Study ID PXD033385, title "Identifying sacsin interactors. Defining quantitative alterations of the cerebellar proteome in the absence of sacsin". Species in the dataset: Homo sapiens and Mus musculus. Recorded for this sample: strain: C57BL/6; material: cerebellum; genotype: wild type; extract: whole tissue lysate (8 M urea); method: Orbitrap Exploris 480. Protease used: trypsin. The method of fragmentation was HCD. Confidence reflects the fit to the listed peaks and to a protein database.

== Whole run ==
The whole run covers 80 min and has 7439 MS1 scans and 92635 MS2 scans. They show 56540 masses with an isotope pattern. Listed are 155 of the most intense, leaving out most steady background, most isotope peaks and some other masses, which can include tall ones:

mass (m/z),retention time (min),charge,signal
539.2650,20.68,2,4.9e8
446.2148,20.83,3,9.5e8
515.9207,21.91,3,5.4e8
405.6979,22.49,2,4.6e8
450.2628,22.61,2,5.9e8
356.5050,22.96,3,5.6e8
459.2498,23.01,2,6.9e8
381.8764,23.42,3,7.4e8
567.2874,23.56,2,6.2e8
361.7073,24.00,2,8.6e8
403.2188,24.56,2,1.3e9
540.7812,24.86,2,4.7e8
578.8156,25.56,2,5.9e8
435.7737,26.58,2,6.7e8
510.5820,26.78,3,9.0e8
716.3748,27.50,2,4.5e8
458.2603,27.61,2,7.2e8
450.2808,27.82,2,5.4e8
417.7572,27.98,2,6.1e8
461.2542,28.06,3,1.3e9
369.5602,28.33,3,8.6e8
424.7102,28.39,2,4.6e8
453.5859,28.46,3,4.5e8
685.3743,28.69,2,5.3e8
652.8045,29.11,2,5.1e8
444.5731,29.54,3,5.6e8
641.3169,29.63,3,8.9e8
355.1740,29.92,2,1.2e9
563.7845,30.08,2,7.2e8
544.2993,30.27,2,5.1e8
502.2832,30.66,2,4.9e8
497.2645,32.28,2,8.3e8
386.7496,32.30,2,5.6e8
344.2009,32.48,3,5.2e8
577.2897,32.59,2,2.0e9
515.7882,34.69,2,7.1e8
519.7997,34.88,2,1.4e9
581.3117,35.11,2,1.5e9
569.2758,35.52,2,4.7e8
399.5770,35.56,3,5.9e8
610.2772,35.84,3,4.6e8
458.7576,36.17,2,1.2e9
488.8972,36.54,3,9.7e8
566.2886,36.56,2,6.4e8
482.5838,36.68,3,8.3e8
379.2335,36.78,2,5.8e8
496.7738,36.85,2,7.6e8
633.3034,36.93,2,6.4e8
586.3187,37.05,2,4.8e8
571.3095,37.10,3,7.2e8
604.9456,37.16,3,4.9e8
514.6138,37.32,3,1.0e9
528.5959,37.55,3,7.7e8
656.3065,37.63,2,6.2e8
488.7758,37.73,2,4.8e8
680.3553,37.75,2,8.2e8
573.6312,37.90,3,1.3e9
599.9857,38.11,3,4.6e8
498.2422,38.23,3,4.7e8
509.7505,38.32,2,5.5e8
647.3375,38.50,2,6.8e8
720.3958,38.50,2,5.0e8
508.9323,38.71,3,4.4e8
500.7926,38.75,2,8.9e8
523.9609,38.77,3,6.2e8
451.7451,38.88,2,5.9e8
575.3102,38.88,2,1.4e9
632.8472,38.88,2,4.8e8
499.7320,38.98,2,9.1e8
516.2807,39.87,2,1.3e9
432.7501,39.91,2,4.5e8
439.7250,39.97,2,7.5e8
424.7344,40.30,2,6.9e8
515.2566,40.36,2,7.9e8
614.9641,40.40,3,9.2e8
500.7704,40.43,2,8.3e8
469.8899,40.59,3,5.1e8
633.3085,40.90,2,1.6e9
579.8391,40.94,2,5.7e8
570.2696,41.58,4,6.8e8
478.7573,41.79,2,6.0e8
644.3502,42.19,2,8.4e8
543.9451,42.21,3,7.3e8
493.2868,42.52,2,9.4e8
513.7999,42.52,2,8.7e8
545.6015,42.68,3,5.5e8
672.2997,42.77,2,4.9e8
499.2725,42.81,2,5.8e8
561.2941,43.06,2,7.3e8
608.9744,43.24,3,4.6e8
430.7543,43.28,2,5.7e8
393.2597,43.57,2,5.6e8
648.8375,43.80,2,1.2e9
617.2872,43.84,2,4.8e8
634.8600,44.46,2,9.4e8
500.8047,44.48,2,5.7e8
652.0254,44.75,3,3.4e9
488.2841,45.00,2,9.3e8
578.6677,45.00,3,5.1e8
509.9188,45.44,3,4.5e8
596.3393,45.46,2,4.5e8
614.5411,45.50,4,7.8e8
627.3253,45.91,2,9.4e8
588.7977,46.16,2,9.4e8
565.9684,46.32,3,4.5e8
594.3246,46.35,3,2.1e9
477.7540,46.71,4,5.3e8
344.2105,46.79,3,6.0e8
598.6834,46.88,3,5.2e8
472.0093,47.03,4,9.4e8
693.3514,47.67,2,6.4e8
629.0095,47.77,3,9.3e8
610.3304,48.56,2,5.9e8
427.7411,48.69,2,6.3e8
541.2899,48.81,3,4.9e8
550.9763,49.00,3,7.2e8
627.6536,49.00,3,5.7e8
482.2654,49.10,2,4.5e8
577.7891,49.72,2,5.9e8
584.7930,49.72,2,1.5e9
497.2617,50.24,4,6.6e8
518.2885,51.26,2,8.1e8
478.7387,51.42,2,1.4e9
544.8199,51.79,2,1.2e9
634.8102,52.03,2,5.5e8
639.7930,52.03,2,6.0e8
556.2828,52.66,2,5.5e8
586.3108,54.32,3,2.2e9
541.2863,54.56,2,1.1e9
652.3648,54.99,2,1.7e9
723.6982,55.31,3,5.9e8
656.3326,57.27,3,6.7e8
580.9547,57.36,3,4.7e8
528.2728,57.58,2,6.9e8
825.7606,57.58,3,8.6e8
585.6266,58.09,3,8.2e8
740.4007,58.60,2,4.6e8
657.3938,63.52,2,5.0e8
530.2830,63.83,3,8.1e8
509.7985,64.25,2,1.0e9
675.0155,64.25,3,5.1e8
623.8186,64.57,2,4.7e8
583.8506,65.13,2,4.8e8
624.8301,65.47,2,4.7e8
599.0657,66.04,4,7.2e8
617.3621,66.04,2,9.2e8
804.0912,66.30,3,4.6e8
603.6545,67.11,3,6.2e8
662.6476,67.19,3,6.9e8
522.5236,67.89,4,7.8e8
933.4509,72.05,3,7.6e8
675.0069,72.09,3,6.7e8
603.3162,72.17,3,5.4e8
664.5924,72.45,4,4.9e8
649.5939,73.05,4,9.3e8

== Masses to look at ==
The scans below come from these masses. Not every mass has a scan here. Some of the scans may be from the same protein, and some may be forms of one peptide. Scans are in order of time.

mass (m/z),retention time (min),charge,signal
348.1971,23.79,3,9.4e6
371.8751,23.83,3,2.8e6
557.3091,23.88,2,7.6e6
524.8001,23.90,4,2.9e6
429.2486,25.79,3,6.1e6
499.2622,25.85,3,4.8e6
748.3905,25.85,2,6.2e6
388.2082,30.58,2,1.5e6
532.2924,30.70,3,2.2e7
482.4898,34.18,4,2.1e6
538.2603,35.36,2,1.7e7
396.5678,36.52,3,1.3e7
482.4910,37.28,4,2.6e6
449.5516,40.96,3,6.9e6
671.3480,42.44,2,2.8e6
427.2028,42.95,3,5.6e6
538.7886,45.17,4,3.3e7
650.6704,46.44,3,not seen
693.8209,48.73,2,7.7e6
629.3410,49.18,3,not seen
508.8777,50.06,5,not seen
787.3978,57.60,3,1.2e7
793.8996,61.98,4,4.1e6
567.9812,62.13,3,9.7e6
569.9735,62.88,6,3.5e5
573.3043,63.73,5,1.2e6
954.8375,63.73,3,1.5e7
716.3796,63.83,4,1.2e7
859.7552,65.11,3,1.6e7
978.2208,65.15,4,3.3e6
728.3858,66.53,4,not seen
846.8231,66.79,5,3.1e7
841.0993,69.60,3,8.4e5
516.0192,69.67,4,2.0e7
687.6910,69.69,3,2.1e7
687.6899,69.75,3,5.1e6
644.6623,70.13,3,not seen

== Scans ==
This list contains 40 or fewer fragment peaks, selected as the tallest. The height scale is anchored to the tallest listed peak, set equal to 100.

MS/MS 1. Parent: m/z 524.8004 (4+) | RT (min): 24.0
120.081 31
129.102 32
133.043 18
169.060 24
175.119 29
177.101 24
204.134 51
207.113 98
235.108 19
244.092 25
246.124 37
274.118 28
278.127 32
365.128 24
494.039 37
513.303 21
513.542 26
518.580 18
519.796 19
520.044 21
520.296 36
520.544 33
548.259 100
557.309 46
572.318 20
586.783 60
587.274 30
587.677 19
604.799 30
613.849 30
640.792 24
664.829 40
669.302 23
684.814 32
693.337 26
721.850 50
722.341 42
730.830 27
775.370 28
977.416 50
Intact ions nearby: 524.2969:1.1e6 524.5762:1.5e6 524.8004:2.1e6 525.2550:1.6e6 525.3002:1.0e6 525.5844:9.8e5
Peak annotations: 175.12 y1, 572.32 y5, 557.31 y10++, 613.85 y11++, 520.30 prec-H2O++++, 520.54 prec-NH3++++
Sequence: YRPRAP[Oxidation]IIAVTRNPQTAR (20%) / YRP[Oxidation]RAPIIAVTRNPQTAR (20%)
Protein: Pyruvate kinase PKM (Pkm, P52480), if the peptide is right

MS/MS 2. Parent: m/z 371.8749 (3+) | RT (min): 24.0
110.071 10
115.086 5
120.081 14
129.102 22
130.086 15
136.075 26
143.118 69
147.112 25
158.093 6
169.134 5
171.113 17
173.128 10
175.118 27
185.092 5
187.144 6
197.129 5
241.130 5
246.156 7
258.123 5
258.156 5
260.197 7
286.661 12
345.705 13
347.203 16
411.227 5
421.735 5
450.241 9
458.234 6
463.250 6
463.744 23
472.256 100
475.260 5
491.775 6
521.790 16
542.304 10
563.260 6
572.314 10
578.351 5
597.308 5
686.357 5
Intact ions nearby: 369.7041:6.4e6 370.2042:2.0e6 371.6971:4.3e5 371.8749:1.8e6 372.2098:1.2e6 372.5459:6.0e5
Peak annotations: 175.12 y1, 246.16 y2, 347.20 y3, 475.26 y4, 572.31 y5, 286.66 y5++, 686.36 y6, 421.74 y7++, 472.26 y8++, 521.79 y9++, 171.11 b2, 542.30 b5, 158.09 y1-NH3, 458.23 y4-NH3, 463.25 y8-H2O++, 463.74 y8-NH3++, 143.12 a2, 258.16 int(TR)
Sequence: AVTRNPQTAR (99%)
Protein: Pyruvate kinase PKM (Pkm, P52480)

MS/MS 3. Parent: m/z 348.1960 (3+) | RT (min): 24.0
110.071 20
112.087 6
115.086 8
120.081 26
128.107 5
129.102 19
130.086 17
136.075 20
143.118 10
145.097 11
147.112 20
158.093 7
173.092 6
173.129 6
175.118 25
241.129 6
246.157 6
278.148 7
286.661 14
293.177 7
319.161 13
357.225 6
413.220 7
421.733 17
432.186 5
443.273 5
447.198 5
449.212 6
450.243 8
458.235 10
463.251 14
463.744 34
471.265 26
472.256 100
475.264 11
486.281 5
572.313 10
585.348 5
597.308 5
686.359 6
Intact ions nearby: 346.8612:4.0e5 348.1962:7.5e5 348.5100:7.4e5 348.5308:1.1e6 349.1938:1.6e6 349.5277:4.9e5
Relative to scan 2, the neutral mass is about 71.04 Da lighter. The peaks in common include that scan's y1, y2, y4, y5, y5++, y6, y7++ and y8++. Shifted by that mass: scan 2's b5 to 471.27 (b4 here).
Peak annotations: 175.12 y1, 246.16 y2, 475.26 y4, 572.31 y5, 286.66 y5++, 686.36 y6, 421.73 y7++, 472.26 y8++, 357.23 b3, 471.27 b4, 158.09 y1-NH3, 458.24 y4-NH3, 278.15 y5-NH3++, 413.22 y7-NH3++, 463.25 y8-H2O++, 463.74 y8-NH3++, 173.13 a2, 443.27 a4, 145.10 int(TA-CO), 173.09 int(TA), 112.09 Imm-R-NH3
Sequence: VTRNPQTAR (99%)
Protein: Pyruvate kinase PKM (Pkm, P52480)

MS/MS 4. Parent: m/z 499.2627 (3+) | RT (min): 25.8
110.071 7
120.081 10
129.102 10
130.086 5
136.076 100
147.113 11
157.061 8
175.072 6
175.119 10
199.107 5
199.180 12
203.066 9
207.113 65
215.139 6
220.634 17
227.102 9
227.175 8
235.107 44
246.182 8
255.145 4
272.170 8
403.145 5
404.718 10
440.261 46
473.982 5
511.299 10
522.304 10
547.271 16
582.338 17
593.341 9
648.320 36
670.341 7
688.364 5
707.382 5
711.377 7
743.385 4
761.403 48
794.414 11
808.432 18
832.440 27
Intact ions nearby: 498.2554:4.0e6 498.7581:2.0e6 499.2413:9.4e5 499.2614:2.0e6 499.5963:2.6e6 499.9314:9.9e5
Peak annotations: 175.12 y1, 272.17 y2, 440.26 y4, 220.63 y4++, 511.30 y5, 582.34 y6, 711.38 y7, 808.43 y8, 404.72 y8++, 227.18 b2, 255.15 y2-NH3, 547.27 y11-H2O++, 670.34 b7-H2O, 199.18 a2
Sequence: ILTGSSEPEAAPAPR (99%)
Protein: ProSAAS (Pcsk1n, Q9QXV0)
Further peaks fit a co-eluting peptide: SDSNASFLR, charge 2, m/z 498.74; its peaks: 203.07 b2, 522.30 y4, 593.34 y5, 707.38 y6, 794.41 y7

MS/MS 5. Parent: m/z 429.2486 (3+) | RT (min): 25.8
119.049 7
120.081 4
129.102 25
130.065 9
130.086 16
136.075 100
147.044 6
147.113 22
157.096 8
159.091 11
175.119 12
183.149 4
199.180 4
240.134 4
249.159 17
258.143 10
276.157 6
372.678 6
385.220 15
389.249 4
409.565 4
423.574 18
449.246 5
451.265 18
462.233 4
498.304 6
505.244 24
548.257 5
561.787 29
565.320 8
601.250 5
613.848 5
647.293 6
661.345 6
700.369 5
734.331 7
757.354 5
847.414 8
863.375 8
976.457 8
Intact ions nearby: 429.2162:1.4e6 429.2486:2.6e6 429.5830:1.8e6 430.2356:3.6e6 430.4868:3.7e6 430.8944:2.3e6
Peak annotations: 175.12 y1, 389.25 y3, 451.27 y8++, 565.32 y10++, 385.22 b3, 498.30 b4, 449.25 b8++, 700.37 y6-NH3, 423.57 prec-NH3+++
Sequence: RLDIAGRDITR (99%)
Protein: Actin-related protein 2 (Actr2, P61161)

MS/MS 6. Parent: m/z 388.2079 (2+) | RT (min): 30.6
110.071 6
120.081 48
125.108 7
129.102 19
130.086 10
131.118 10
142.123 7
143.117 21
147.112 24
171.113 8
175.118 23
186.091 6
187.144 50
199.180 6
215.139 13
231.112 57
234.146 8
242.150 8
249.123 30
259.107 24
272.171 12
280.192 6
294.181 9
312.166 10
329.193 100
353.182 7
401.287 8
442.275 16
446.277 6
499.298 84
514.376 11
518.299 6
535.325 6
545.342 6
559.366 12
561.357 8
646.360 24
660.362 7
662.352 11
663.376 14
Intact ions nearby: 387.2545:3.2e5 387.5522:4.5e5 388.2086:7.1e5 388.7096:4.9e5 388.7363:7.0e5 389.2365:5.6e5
Peak annotations: 175.12 y1, 272.17 y2, 329.19 y3, 442.28 y4, 499.30 y5, 646.36 y6, 312.17 y3-NH3, 259.11 b2-H2O, 249.12 a2, 143.12 int(GL-CO), 171.11 int(GL), 120.08 Imm-F
Sequence: EFGLGPR (99%)
Protein: GPALPP motifs-containing protein 1 (Gpalpp1, Q69ZC8)

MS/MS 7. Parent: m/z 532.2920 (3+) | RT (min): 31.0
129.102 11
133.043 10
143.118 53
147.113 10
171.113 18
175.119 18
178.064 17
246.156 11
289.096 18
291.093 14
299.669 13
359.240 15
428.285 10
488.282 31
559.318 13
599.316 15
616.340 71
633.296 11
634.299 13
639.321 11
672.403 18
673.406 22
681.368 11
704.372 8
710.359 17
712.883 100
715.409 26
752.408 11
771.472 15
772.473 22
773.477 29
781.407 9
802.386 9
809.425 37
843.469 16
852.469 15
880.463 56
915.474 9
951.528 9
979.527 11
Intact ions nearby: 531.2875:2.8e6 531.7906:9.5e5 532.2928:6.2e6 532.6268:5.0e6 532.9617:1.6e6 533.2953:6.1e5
Peak annotations: 175.12 y1, 246.16 y2, 359.24 y3, 488.28 y4, 616.34 y5, 715.41 y6, 843.47 y8, 712.88 y14++, 171.11 b2, 681.37 b7, 752.41 b8, 809.43 b9, 880.46 b10, 979.53 b11, 599.32 y5-NH3, 299.67 y5-H2O++, 704.37 y14-NH3++, 143.12 a2, 852.47 a10
Sequence: AVPRGEAAGAVQELAR (99%)
Protein: ProSAAS (Pcsk1n, Q9QXV0)

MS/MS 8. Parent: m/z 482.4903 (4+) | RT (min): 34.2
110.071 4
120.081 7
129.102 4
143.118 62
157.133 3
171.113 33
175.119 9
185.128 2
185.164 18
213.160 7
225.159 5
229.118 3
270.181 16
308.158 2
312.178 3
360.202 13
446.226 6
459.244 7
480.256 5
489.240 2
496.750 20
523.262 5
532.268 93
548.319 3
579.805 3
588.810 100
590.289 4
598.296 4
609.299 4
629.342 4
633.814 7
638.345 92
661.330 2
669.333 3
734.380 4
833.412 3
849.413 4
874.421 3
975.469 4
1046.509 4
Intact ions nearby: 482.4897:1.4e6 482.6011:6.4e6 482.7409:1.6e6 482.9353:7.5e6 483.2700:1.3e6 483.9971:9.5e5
Peak annotations: 175.12 y1, 312.18 y2, 459.24 y3, 590.29 y4, 661.33 y5, 609.30 y10++, 598.30 b10++, 633.81 b11++, 669.33 b12++, 110.07 Imm-H, 120.08 Imm-F
Sequence: M[Oxidation]QHLIAREAEAAMFHR (90%)
Protein: a variant or close relative of Pyruvate kinase PKM (Pkm, P52480)

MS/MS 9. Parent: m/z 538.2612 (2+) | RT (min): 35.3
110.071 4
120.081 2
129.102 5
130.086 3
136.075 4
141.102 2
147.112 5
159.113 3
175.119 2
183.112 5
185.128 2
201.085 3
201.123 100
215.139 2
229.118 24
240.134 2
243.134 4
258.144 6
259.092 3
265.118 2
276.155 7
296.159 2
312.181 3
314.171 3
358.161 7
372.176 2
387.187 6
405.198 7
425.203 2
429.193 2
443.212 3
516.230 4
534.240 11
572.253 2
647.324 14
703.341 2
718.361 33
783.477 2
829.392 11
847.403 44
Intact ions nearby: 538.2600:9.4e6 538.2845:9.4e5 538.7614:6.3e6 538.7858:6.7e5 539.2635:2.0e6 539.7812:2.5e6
Peak annotations: 147.11 y1, 276.16 y2, 405.20 y3, 534.24 y4, 647.32 y5, 718.36 y6, 847.40 y7, 229.12 b2, 358.16 b3, 429.19 b4, 129.10 y1-H2O, 130.09 y1-NH3, 258.14 y2-H2O, 387.19 y3-H2O, 516.23 y4-H2O, 829.39 y7-H2O, 201.12 a2, 185.13 int(AL), 201.09 int(EA), 215.14 int(LE-CO), 243.13 int(LE), 259.09 int(EE), 296.16 int(LEA-H2O), 314.17 int(LEA), 372.18 int(LEE), 443.21 int(EALE)
Sequence: DLEALEEEK (99%)
Protein: Brevican core protein (Bcan, Q61361)

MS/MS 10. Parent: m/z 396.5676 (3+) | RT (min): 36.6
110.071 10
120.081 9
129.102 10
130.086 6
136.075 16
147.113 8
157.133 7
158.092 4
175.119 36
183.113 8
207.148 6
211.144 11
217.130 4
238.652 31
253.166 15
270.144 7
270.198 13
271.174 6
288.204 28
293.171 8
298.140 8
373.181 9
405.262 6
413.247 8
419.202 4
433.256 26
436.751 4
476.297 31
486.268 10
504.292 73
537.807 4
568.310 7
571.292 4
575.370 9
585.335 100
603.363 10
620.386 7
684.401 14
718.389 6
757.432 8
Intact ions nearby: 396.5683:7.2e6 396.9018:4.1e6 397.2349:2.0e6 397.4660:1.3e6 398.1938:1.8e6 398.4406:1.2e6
Peak annotations: 175.12 y1, 288.20 y2, 585.34 y5, 293.17 y5++, 684.40 y6, 537.81 y9++, 433.26 b3, 217.13 b3++, 504.29 b4, 603.36 b5, 718.39 b6, 158.09 y1-NH3, 271.17 y2-NH3, 568.31 y5-NH3, 253.17 b2-NH3, 405.26 a3, 476.30 a4, 575.37 a5, 183.11 int(T[Dehydrated]V), 298.14 int(VDT[Dehydrated]), 136.08 Imm-Y
Sequence: LRYAVDT[Dehydrated]VLR (85%)
Protein: Brevican core protein (Bcan, Q61361)

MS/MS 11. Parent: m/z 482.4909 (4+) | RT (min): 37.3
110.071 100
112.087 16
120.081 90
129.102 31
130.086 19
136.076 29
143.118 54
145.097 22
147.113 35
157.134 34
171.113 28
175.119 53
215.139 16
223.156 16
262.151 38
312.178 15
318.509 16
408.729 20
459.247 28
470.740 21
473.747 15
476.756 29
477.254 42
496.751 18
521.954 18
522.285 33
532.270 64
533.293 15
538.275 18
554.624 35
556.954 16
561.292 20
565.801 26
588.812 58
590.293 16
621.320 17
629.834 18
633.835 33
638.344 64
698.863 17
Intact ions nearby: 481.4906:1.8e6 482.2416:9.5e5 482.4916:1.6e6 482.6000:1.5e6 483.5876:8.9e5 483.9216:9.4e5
Same precursor as scan 8, but 3 min later. A modification may sit on another residue here, which would move the fragments between the two sites. Shared peaks include that scan's y1, y2 and y3.
Peak annotations: 175.12 y1, 312.18 y2, 459.25 y3, 590.29 b10++, 110.07 Imm-H, 112.09 Imm-R-NH3, 120.08 Imm-F
Sequence: MQHLIAREAEAAM[Oxidation]FHR (65%) / M[Oxidation]QHLIAREAEAAMFHR (25%)
Protein: a variant or close relative of Pyruvate kinase PKM (Pkm, P52480)

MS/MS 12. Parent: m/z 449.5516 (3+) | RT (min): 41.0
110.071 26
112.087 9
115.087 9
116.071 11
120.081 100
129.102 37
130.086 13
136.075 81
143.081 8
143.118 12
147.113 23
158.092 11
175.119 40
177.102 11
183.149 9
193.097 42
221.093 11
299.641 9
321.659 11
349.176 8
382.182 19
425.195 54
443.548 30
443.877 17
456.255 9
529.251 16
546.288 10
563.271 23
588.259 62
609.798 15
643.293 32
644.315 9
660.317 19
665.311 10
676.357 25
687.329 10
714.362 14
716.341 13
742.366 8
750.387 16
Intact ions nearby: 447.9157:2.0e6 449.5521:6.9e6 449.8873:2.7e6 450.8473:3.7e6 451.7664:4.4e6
Peak annotations: 175.12 y1, 425.20 y3, 588.26 y4, 687.33 y5, 609.80 y9++, 660.32 b5, 158.09 y1-NH3, 382.18 b3-NH3, 529.25 b4-NH3, 643.29 b5-NH3, 321.66 b5-H2O++, 742.37 b6-NH3, 443.55 prec-H2O+++, 443.88 prec-NH3+++, 112.09 Imm-R-NH3, 120.08 Imm-F, 136.08 Imm-Y
Sequence: QNRFNVYCFR (99%)
Protein: Brevican core protein (Bcan, Q61361)

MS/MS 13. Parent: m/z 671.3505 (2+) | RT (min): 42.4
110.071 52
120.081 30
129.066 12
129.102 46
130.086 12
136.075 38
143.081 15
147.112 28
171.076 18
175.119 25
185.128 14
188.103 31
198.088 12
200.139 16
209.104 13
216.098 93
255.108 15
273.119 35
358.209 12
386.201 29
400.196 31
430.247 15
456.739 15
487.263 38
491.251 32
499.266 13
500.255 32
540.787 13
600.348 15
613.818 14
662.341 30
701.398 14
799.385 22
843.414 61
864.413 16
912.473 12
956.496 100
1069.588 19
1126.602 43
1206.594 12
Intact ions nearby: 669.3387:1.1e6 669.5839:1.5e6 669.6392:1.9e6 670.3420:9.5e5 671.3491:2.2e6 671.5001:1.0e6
Peak annotations: 175.12 y1, 430.25 y4, 487.26 y5, 600.35 y6, 843.41 y8, 956.50 y9, 1069.59 y10, 1126.60 y11, 216.10 b2, 273.12 b3, 386.20 b4, 912.47 b9, 198.09 b2-H2O, 255.11 b3-H2O, 188.10 a2, 358.21 a4, 662.34 prec-H2O++
Sequence: NTGIIC[Carbamidomethyl]T[Dehydrated]IGPASR (90%)
Protein: Pyruvate kinase PKM (Pkm, P52480)

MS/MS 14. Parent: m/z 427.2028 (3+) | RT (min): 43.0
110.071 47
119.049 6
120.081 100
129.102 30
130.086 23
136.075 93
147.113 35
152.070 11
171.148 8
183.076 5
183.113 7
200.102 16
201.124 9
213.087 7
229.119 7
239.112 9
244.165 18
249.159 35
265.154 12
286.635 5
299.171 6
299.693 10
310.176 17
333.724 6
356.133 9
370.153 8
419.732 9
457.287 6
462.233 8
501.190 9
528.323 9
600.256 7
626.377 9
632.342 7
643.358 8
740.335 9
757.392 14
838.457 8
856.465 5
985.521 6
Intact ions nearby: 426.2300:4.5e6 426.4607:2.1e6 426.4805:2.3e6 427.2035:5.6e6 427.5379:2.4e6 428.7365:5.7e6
Peak annotations: 147.11 y1, 244.17 y2, 632.34 y6, 239.11 b2, 370.15 b3, 501.19 b4, 129.10 y1-H2O, 130.09 y1-NH3, 110.07 Imm-H, 120.08 Imm-F
Sequence: HTMMFSAT[Dehydrated]FPK (55%) / HTMMFS[Dehydrated]ATFPK (30%)
Protein: ATP-dependent RNA helicase DDX3X (Ddx3x, Q62167) (or a close relative)

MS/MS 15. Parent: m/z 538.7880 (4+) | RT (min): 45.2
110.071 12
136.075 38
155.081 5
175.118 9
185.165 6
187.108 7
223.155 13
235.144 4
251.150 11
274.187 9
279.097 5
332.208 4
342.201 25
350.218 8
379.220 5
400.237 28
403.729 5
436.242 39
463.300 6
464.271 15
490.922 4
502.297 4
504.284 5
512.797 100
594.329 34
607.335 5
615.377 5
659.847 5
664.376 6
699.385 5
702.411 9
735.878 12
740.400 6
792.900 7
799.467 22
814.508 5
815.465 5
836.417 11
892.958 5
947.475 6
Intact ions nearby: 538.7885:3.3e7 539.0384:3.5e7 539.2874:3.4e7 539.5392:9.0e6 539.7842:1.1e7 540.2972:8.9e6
Peak annotations: 175.12 y1, 379.22 y6++, 464.27 y8++, 512.80 y9++, 342.20 y9+++, 594.33 y10++, 659.85 y11++, 251.15 b2, 350.22 b3, 463.30 b4, 664.38 b7, 740.40 y6-NH3, 504.28 y9-NH3++, 735.88 y13-H2O++, 792.90 y15-H2O++, 836.42 y16-H2O++, 892.96 y17-H2O++, 332.21 b3-H2O, 947.48 b10-H2O, 223.16 a2, 155.08 int(PG), 110.07 Imm-H, 136.08 Imm-Y
Sequence: HIVLSGGST[Dehydrated]MYPGLPSRLER (25%) / HIVLSGGS[Dehydrated]TMYPGLPSRLER (10%)
Protein: Actin-related protein 2 (Actr2, P61161), if the peptide is right

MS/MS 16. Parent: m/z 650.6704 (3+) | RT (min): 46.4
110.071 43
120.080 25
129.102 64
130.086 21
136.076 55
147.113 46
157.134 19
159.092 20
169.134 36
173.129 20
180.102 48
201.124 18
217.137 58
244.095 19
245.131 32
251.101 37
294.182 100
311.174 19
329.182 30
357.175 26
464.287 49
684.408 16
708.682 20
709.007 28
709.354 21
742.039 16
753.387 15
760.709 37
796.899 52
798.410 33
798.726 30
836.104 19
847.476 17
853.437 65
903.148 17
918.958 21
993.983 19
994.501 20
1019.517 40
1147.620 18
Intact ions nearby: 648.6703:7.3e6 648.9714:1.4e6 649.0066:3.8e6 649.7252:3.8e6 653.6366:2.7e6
Peak annotations: 294.18 y5++, 684.41 y6, 847.48 y7, 1019.52 y9, 1147.62 y10, 753.39 y14++, 796.90 y15++, 853.44 y16++, 918.96 y17++, 245.13 b2, 217.14 a2, 136.08 Imm-Y
Sequence: IMLSGETAKGDYPLEAVR (99%)
Protein: Pyruvate kinase PKM (Pkm, P52480)

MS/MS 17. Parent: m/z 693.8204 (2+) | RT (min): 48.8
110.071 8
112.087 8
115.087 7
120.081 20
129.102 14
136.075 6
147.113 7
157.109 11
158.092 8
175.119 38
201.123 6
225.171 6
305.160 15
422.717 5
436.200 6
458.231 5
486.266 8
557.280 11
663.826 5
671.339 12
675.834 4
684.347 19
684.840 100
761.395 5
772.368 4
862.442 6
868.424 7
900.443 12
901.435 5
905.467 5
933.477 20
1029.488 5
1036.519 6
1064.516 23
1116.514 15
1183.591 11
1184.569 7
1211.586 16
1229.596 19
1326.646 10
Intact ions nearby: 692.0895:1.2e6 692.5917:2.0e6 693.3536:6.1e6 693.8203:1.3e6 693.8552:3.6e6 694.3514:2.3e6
Peak annotations: 175.12 y1, 157.11 y1-H2O, 158.09 y1-NH3, 305.16 y2-NH3, 112.09 Imm-R-NH3, 120.08 Imm-F, 136.08 Imm-Y
Sequence: [Gln->pyro-Glu]-QNRFNVYC[Carbamidomethyl]FR (60%)
Protein: Brevican core protein (Bcan, Q61361), if the peptide is right
Further peaks fit a co-eluting peptide: RISEQFTAMFR, charge 2, m/z 693.35; its peaks: 486.27 b4, 761.40 b6, 862.44 b7, 900.44 y7, 933.48 b8, 1029.49 y8, 1064.52 b9, 1116.51 y9, 1211.59 b10, 1229.60 y10

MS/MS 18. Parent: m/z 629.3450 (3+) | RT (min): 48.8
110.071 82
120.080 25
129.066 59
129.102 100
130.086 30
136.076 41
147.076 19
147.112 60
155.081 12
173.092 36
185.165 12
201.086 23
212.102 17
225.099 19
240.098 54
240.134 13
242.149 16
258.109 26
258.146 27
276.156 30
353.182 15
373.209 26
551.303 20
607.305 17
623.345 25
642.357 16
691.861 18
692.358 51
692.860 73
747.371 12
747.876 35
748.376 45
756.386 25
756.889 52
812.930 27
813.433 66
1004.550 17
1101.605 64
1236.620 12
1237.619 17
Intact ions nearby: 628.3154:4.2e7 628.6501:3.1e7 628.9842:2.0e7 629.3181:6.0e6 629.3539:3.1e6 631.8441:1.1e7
Peak annotations: 1004.55 y10, 1101.61 y11, 551.30 y11++, 225.10 b2, 373.21 y6-NH3++, 623.35 prec-H2O+++, 212.10 int(PGG), 242.15 int(GAL), 110.07 Imm-H, 120.08 Imm-F
Sequence: HSLFATKPGGGALVFREV (60%) / ATRVSLQGRGENNELLK as its M+1 isotope (20%)
Protein: N-acetylgalactosamine kinase (Galk2, Q68FH4), if the peptide is right

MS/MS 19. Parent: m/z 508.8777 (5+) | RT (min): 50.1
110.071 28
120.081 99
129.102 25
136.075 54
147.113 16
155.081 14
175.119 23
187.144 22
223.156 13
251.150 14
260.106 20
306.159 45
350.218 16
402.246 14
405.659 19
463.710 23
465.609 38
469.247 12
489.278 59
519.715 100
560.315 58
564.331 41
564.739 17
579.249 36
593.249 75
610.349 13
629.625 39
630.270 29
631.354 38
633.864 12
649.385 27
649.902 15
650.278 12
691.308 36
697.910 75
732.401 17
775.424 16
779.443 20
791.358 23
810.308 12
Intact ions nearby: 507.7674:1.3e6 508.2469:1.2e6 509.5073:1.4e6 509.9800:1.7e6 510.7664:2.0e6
Peak annotations: 147.11 y1, 564.33 y9++, 649.39 y11++, 697.91 y12++, 465.61 y12+++, 779.44 y13++, 251.15 b2, 350.22 b3, 129.10 y1-H2O, 223.16 a2, 110.07 Imm-H, 136.08 Imm-Y
Sequence: HIVLSGGSTMYPGLPSRLERELK (90%)
Protein: Actin-related protein 2 (Actr2, P61161)

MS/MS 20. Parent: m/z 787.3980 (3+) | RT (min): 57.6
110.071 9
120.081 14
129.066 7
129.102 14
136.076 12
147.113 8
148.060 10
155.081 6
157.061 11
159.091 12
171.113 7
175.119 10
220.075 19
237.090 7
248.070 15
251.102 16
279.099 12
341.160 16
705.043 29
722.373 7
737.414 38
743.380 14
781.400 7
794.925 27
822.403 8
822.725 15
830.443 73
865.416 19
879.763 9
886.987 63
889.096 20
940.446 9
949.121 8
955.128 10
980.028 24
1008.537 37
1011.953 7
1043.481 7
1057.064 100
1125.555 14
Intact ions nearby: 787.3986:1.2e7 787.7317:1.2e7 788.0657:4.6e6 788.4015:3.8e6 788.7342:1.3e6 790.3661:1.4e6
Peak annotations: 175.12 y1, 737.41 y13++, 794.93 y14++, 830.44 y15++, 886.99 y16++, 980.03 y17++, 1008.54 y18++, 1057.06 y19++, 705.04 y19+++, 248.07 b2, 220.08 a2, 781.40 prec-H2O+++, 155.08 int(PG), 341.16 int(PGW), 136.08 Imm-Y, 159.09 Imm-W
Sequence: C[Carbamidomethyl]SPGWLADGSVRYPIITPSQR (90%)
Protein: Brevican core protein (Bcan, Q61361)

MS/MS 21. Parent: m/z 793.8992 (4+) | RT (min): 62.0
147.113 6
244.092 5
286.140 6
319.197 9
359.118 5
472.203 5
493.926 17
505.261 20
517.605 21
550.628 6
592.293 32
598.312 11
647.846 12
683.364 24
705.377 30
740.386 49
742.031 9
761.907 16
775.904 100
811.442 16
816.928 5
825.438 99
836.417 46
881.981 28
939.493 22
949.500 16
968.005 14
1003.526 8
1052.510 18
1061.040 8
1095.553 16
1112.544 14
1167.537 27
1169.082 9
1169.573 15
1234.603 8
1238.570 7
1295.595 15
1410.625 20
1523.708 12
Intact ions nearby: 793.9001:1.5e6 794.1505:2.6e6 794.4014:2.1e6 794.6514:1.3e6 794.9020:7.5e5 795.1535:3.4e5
Peak annotations: 147.11 y1, 319.20 y3, 505.26 y5, 592.29 y6, 705.38 y7, 836.42 y8, 949.50 y9, 1052.51 y10, 1167.54 y11, 1238.57 y12, 1295.60 y13, 1410.63 y14, 1523.71 y15, 598.31 b11++, 647.85 b12++, 683.36 b13++, 740.39 b14++, 493.93 b14+++, 775.90 b15++, 517.61 b15+++, 825.44 b16++, 550.63 b16+++, 881.98 b17++, 939.49 b18++, 968.01 b19++, 1003.53 b20++, 1061.04 b21++, 1112.54 b22++, 742.03 b22+++, 1169.08 b23++, 1234.60 b24++, 816.93 b16-NH3++, 244.09 int(DGA), 286.14 int(DVA), 359.12 int(DGAD)
Sequence: KPRPTRAEGSDVANAVLDGADCIMLSGETAK (99%)
Protein: Pyruvate kinase PKM (Pkm, P52480)

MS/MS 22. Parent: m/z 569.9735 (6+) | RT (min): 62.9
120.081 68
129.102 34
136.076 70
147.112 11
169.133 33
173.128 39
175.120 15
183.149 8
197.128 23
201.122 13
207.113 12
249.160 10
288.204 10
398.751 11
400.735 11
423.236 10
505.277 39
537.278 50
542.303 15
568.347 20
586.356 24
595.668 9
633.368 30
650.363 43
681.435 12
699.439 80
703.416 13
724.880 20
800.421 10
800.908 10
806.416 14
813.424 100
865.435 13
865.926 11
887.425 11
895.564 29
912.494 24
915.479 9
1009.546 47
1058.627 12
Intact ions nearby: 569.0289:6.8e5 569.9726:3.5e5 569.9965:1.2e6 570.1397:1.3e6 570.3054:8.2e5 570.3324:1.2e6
Peak annotations: 175.12 y1, 288.20 y2, 400.74 y7++, 915.48 y8, 595.67 y16+++, 633.37 y17+++, 703.42 y19+++, 887.43 b8, 120.08 Imm-F, 136.08 Imm-Y
Sequence: NVREATESFASDPILYRPVAVALDTKGPEIR (90%)
Protein: Pyruvate kinase PKM (Pkm, P52480)
Further peaks fit a co-eluting peptide: KASVVTLPVYLNFTR, charge 3, m/z 570.00; its peaks: 423.24 y3, 537.28 y4, 586.36 b6, 650.36 y5, 699.44 b7, 813.42 y6, 895.56 b9, 912.49 y7, 1009.55 y8, 1058.63 b10

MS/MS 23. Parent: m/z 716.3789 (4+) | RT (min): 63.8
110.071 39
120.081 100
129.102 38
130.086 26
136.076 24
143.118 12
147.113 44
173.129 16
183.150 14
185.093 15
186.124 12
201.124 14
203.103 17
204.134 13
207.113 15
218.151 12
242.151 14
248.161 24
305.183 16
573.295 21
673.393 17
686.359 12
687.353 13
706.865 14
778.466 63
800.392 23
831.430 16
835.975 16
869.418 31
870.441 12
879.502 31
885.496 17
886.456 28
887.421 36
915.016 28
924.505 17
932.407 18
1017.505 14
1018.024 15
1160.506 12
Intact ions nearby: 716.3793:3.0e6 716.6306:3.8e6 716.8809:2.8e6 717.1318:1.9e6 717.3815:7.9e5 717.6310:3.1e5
Peak annotations: 147.11 y1, 248.16 y2, 673.39 y12++, 778.47 y14++, 835.98 y15++, 879.50 y16++, 915.02 y17++, 800.39 b7, 887.42 b8, 129.10 y1-H2O, 130.09 y1-NH3, 869.42 b8-H2O, 186.12 a2, 242.15 int(AVA), 120.08 Imm-F, 136.08 Imm-Y
Sequence: NVREATESFASDPILYRPVAVALDTK (90%)
Protein: Pyruvate kinase PKM (Pkm, P52480)

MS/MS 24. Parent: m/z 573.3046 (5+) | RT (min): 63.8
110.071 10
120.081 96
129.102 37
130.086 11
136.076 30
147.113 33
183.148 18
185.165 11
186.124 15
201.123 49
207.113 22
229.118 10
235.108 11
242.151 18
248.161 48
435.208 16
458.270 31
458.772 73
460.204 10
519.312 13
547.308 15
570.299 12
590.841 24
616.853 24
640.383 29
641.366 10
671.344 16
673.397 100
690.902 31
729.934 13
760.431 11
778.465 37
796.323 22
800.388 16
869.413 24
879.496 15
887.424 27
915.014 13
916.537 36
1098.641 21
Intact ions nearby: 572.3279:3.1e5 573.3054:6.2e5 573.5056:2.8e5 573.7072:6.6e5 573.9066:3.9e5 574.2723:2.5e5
The same neutral mass as scan 23, at another charge and at about the same time. Shared peaks include scan 23's b7, b8, y1, y2, y12++, y14++, y16++ and y17++.
Peak annotations: 147.11 y1, 248.16 y2, 547.31 y5, 616.85 y11++, 673.40 y12++, 729.93 y13++, 778.47 y14++, 519.31 y14+++, 879.50 y16++, 915.01 y17++, 570.30 b5, 671.34 b6, 800.39 b7, 887.42 b8, 129.10 y1-H2O, 130.09 y1-NH3, 869.41 b8-H2O, 435.21 b8-H2O++, 186.12 a2, 201.12 int(LD-CO), 207.11 int(SF-CO), 229.12 int(LD), 235.11 int(SF), 242.15 int(AVA), 120.08 Imm-F, 136.08 Imm-Y
Sequence: NVREATESFASDPILYRPVAVALDTK (99%)
Protein: Pyruvate kinase PKM (Pkm, P52480)

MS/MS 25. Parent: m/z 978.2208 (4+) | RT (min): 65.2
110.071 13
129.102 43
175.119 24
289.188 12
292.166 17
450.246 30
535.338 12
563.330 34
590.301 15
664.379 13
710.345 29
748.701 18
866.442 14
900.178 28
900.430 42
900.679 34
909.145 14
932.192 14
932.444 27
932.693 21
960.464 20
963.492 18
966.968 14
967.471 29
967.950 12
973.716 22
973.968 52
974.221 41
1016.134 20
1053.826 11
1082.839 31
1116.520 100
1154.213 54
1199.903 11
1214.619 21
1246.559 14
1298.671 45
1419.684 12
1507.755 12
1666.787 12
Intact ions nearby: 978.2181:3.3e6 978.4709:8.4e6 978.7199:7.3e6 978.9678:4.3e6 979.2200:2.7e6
Peak annotations: 175.12 y1, 590.30 y13+++, 748.70 y17+++, 1016.13 y24+++, 1053.83 y25+++, 1082.84 y26+++, 1116.52 y27+++, 1154.21 y28+++, 1199.90 y29+++, 932.19 y31++++, 960.46 y32++++, 450.25 b5, 563.33 b6, 664.38 b7, 1666.79 b16, 535.34 a6, 973.72 prec-H2O++++, 973.97 prec-NH3++++, 110.07 Imm-H, 932.44 y31++++ iso1, 932.69 y31++++ iso2, 974.22 prec-NH3++++ iso1
Sequence: ALGAHLTSICTPEEQDFVNDRYREYQWIGLNDR (90%)
Protein: Brevican core protein (Bcan, Q61361)

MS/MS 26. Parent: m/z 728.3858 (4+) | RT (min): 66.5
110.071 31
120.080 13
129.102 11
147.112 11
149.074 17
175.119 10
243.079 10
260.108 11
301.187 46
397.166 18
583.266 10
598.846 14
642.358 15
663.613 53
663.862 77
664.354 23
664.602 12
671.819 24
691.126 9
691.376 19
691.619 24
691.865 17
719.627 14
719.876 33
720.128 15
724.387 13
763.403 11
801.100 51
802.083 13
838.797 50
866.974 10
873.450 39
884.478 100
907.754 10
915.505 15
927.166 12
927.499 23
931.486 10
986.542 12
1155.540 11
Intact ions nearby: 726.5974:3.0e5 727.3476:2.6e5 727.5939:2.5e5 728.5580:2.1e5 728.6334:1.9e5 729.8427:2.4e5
Peak annotations: 175.12 y1, 763.40 y19+++, 801.10 y20+++, 838.80 y21+++, 884.48 y22+++, 663.61 y22++++, 927.17 y23+++, 260.11 b2, 397.17 b3, 243.08 b2-NH3, 110.07 Imm-H, 120.08 Imm-F, 663.86 y22++++ iso1, 927.50 y23+++ iso1
Sequence: MQHLIAREAEAAMFHRLLFEELVR (90%)
Protein: a variant or close relative of Pyruvate kinase PKM (Pkm, P52480)

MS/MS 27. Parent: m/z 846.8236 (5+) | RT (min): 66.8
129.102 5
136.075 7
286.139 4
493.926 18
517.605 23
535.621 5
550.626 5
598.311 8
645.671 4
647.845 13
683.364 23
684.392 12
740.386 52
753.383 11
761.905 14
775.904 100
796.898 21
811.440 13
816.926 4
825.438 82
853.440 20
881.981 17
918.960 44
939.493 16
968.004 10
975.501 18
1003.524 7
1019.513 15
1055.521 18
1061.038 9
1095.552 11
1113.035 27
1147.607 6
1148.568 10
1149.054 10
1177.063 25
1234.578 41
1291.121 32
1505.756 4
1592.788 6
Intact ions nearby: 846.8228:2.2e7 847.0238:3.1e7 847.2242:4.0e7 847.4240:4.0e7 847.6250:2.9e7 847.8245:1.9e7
Compared with scan 21, this peptide measures about 1057.51 Da heavier. Shared peaks include that scan's b15+++, b16++, b16+++, b17++, b18++, b19++, b20++ and b21++.
Peak annotations: 1019.51 y9, 1147.61 y10, 1505.76 y14, 753.38 y14++, 1592.79 y15, 796.90 y15++, 853.44 y16++, 918.96 y17++, 975.50 y18++, 1055.52 y19++, 1113.04 y20++, 1177.06 y22++, 1234.58 y23++, 1291.12 y24++, 598.31 b11++, 647.85 b12++, 683.36 b13++, 740.39 b14++, 493.93 b14+++, 775.90 b15++, 517.61 b15+++, 825.44 b16++, 550.63 b16+++, 881.98 b17++, 939.49 b18++, 968.00 b19++, 645.67 b19+++, 1003.52 b20++, 1061.04 b21++, 816.93 b16-NH3++, 286.14 int(DVA), 136.08 Imm-Y
Sequence: KPRPTRAEGSDVANAVLDGADC[Carbamidomethyl]IMLSGETAKGDYPLEAVR (90%)
Protein: Pyruvate kinase PKM (Pkm, P52480)

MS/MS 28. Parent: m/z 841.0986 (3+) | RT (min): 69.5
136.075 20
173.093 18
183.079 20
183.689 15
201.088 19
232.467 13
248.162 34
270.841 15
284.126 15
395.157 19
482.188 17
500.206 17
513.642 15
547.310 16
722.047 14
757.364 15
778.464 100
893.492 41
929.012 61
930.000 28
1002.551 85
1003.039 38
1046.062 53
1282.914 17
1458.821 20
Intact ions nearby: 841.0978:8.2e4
Peak annotations: 248.16 y2, 547.31 y5, 778.46 y14++, 893.49 y16++, 929.01 y17++, 1002.55 y18++, 1046.06 y19++, 201.09 b2, 183.08 b2-H2O, 284.13 b3-H2O, 173.09 a2, 136.08 Imm-Y
Sequence: EATESFAS[Formyl]DPILYRPVAVALDTK (40%)
Protein: Pyruvate kinase PKM (Pkm, P52480), if the peptide is right

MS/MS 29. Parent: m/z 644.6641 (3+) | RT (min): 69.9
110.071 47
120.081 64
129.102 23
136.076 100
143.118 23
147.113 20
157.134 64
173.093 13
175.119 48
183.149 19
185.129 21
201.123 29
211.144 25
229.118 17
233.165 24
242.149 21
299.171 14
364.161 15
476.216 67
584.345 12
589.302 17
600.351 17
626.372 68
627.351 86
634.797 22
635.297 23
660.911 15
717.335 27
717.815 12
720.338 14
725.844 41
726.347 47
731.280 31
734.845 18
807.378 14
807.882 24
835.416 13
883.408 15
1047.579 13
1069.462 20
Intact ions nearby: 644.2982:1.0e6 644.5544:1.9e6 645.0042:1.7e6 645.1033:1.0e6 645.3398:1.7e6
Peak annotations: no assignments
Sequence: unidentified

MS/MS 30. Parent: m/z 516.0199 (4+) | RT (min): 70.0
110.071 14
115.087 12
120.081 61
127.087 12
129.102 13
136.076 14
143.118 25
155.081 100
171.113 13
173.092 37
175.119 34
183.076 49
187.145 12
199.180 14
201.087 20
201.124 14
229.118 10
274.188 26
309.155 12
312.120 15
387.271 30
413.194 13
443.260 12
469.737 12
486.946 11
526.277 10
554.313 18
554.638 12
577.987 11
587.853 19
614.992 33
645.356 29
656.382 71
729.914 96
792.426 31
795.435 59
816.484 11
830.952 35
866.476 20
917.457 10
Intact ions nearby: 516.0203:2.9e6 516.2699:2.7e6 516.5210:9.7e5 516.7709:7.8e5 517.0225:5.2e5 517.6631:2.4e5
Peak annotations: 175.12 y1, 274.19 y2, 387.27 y3, 645.36 y5, 792.43 y6, 587.85 y9++, 656.38 y10++, 729.91 y11++, 486.95 y11+++, 795.44 y12++, 830.95 y13++, 866.48 y14++, 577.99 y14+++, 201.09 b2, 183.08 b2-H2O, 312.12 b3-H2O, 173.09 a2, 110.07 Imm-H, 120.08 Imm-F
Sequence: EAEAAMFHRLLFEELVR (99%)
Protein: a variant or close relative of Pyruvate kinase PKM (Pkm, P52480)

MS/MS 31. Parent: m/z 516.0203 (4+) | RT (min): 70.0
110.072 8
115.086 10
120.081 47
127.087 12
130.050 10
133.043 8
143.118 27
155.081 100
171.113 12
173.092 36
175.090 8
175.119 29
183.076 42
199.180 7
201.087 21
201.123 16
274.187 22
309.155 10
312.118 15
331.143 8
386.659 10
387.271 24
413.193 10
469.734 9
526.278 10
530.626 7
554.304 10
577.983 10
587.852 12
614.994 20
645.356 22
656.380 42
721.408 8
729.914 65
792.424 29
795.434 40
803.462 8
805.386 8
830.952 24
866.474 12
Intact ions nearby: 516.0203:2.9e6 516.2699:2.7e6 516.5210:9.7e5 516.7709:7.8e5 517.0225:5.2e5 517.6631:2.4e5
Same precursor as scan 30 and at about the same time. Shared peaks include that scan's y6, y9++, y10++, y11++, y12++, y13++, y14++ and y14+++.
Peak annotations: 175.12 y1, 274.19 y2, 387.27 y3, 645.36 y5, 792.42 y6, 587.85 y9++, 656.38 y10++, 729.91 y11++, 795.43 y12++, 530.63 y12+++, 830.95 y13++, 554.30 y13+++, 866.47 y14++, 577.98 y14+++, 201.09 b2, 721.41 y11-NH3++, 183.08 b2-H2O, 312.12 b3-H2O, 173.09 a2, 110.07 Imm-H, 120.08 Imm-F
Sequence: EAEAAMFHRLLFEELVR (99%)
Protein: a variant or close relative of Pyruvate kinase PKM (Pkm, P52480)

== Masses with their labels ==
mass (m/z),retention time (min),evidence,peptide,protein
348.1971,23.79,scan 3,VTRNPQTAR,Pkm
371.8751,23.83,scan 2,AVTRNPQTAR,Pkm
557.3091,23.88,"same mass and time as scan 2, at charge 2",AVTRNPQTAR,Pkm
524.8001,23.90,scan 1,YRPRAP[Oxidation]IIAVTRNPQTAR (only a guess),"Pkm, if the peptide is right"
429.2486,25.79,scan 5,RLDIAGRDITR,Actr2
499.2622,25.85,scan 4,ILTGSSEPEAAPAPR,Pcsk1n
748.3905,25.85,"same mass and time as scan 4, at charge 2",ILTGSSEPEAAPAPR,Pcsk1n
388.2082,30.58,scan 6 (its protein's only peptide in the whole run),EFGLGPR,Gpalpp1 (rests on one peptide)
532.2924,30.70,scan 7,AVPRGEAAGAVQELAR,Pcsk1n
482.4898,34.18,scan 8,M[Oxidation]QHLIAREAEAAMFHR,a variant or close relative of Pkm
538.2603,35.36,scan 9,DLEALEEEK,Bcan
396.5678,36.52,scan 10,LRYAVDT[Dehydrated]VLR,Bcan
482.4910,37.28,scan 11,MQHLIAREAEAAM[Oxidation]FHR (site uncertain),a variant or close relative of Pkm
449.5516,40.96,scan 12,QNRFNVYCFR,Bcan
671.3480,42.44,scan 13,NTGIIC[Carbamidomethyl]T[Dehydrated]IGPASR,Pkm
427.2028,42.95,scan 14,HTMMFSAT[Dehydrated]FPK (site uncertain),Ddx3x (or a close relative)
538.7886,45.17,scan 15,HIVLSGGST[Dehydrated]MYPGLPSRLER (only a guess),"Actr2, if the peptide is right"
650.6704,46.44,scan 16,IMLSGETAKGDYPLEAVR,Pkm
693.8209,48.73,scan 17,[Gln->pyro-Glu]-QNRFNVYC[Carbamidomethyl]FR (uncertain),"Bcan, if the peptide is right"
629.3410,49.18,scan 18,HSLFATKPGGGALVFREV (uncertain),"Galk2, if the peptide is right"
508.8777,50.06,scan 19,HIVLSGGSTMYPGLPSRLERELK,Actr2
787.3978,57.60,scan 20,C[Carbamidomethyl]SPGWLADGSVRYPIITPSQR,Bcan
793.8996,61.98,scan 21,KPRPTRAEGSDVANAVLDGADCIMLSGETAK,Pkm
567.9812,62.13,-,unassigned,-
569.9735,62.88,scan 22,NVREATESFASDPILYRPVAVALDTKGPEIR,Pkm
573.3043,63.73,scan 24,NVREATESFASDPILYRPVAVALDTK,Pkm
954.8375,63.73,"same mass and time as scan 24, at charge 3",NVREATESFASDPILYRPVAVALDTK,Pkm
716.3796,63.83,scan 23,NVREATESFASDPILYRPVAVALDTK,Pkm
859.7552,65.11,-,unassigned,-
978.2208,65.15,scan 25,ALGAHLTSICTPEEQDFVNDRYREYQWIGLNDR,Bcan
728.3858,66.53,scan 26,MQHLIAREAEAAMFHRLLFEELVR,a variant or close relative of Pkm
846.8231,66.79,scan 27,KPRPTRAEGSDVANAVLDGADC[Carbamidomethyl]IMLSGETAKGDYPLEAVR,Pkm
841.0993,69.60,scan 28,EATESFAS[Formyl]DPILYRPVAVALDTK (only a guess),"Pkm, if the peptide is right"
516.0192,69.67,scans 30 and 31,EAEAAMFHRLLFEELVR,a variant or close relative of Pkm
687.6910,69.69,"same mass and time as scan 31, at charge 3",EAEAAMFHRLLFEELVR,a variant or close relative of Pkm
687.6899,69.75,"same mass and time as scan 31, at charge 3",EAEAAMFHRLLFEELVR,a variant or close relative of Pkm
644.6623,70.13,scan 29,unassigned,-

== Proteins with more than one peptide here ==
- Scans 2, 3, 8, 11, 13, 16, 21, 22, 23, 24, 26, 27, 30 and 31: 11 peptides of Pyruvate kinase PKM (Pkm, P52480) or of its close relatives. Scans 1 and 28 may belong here too.
- Scans 4 and 7: 2 peptides of ProSAAS (Pcsk1n, Q9QXV0). These scans cover residues 62-77 and 200-214 of its 258 residues.
- Scans 5 and 19: 2 peptides of Actin-related protein 2 (Actr2, P61161). These scans cover residues 181-191 and 300-322 of its 394 residues. Scan 15 may belong here too.
- Scans 9, 10, 12, 20 and 25: 5 peptides of Brevican core protein (Bcan, Q61361). These scans cover residues 300-320, 344-353, 456-464, 694-726 and 808-817 of its 883 residues. Scan 17 may belong here too.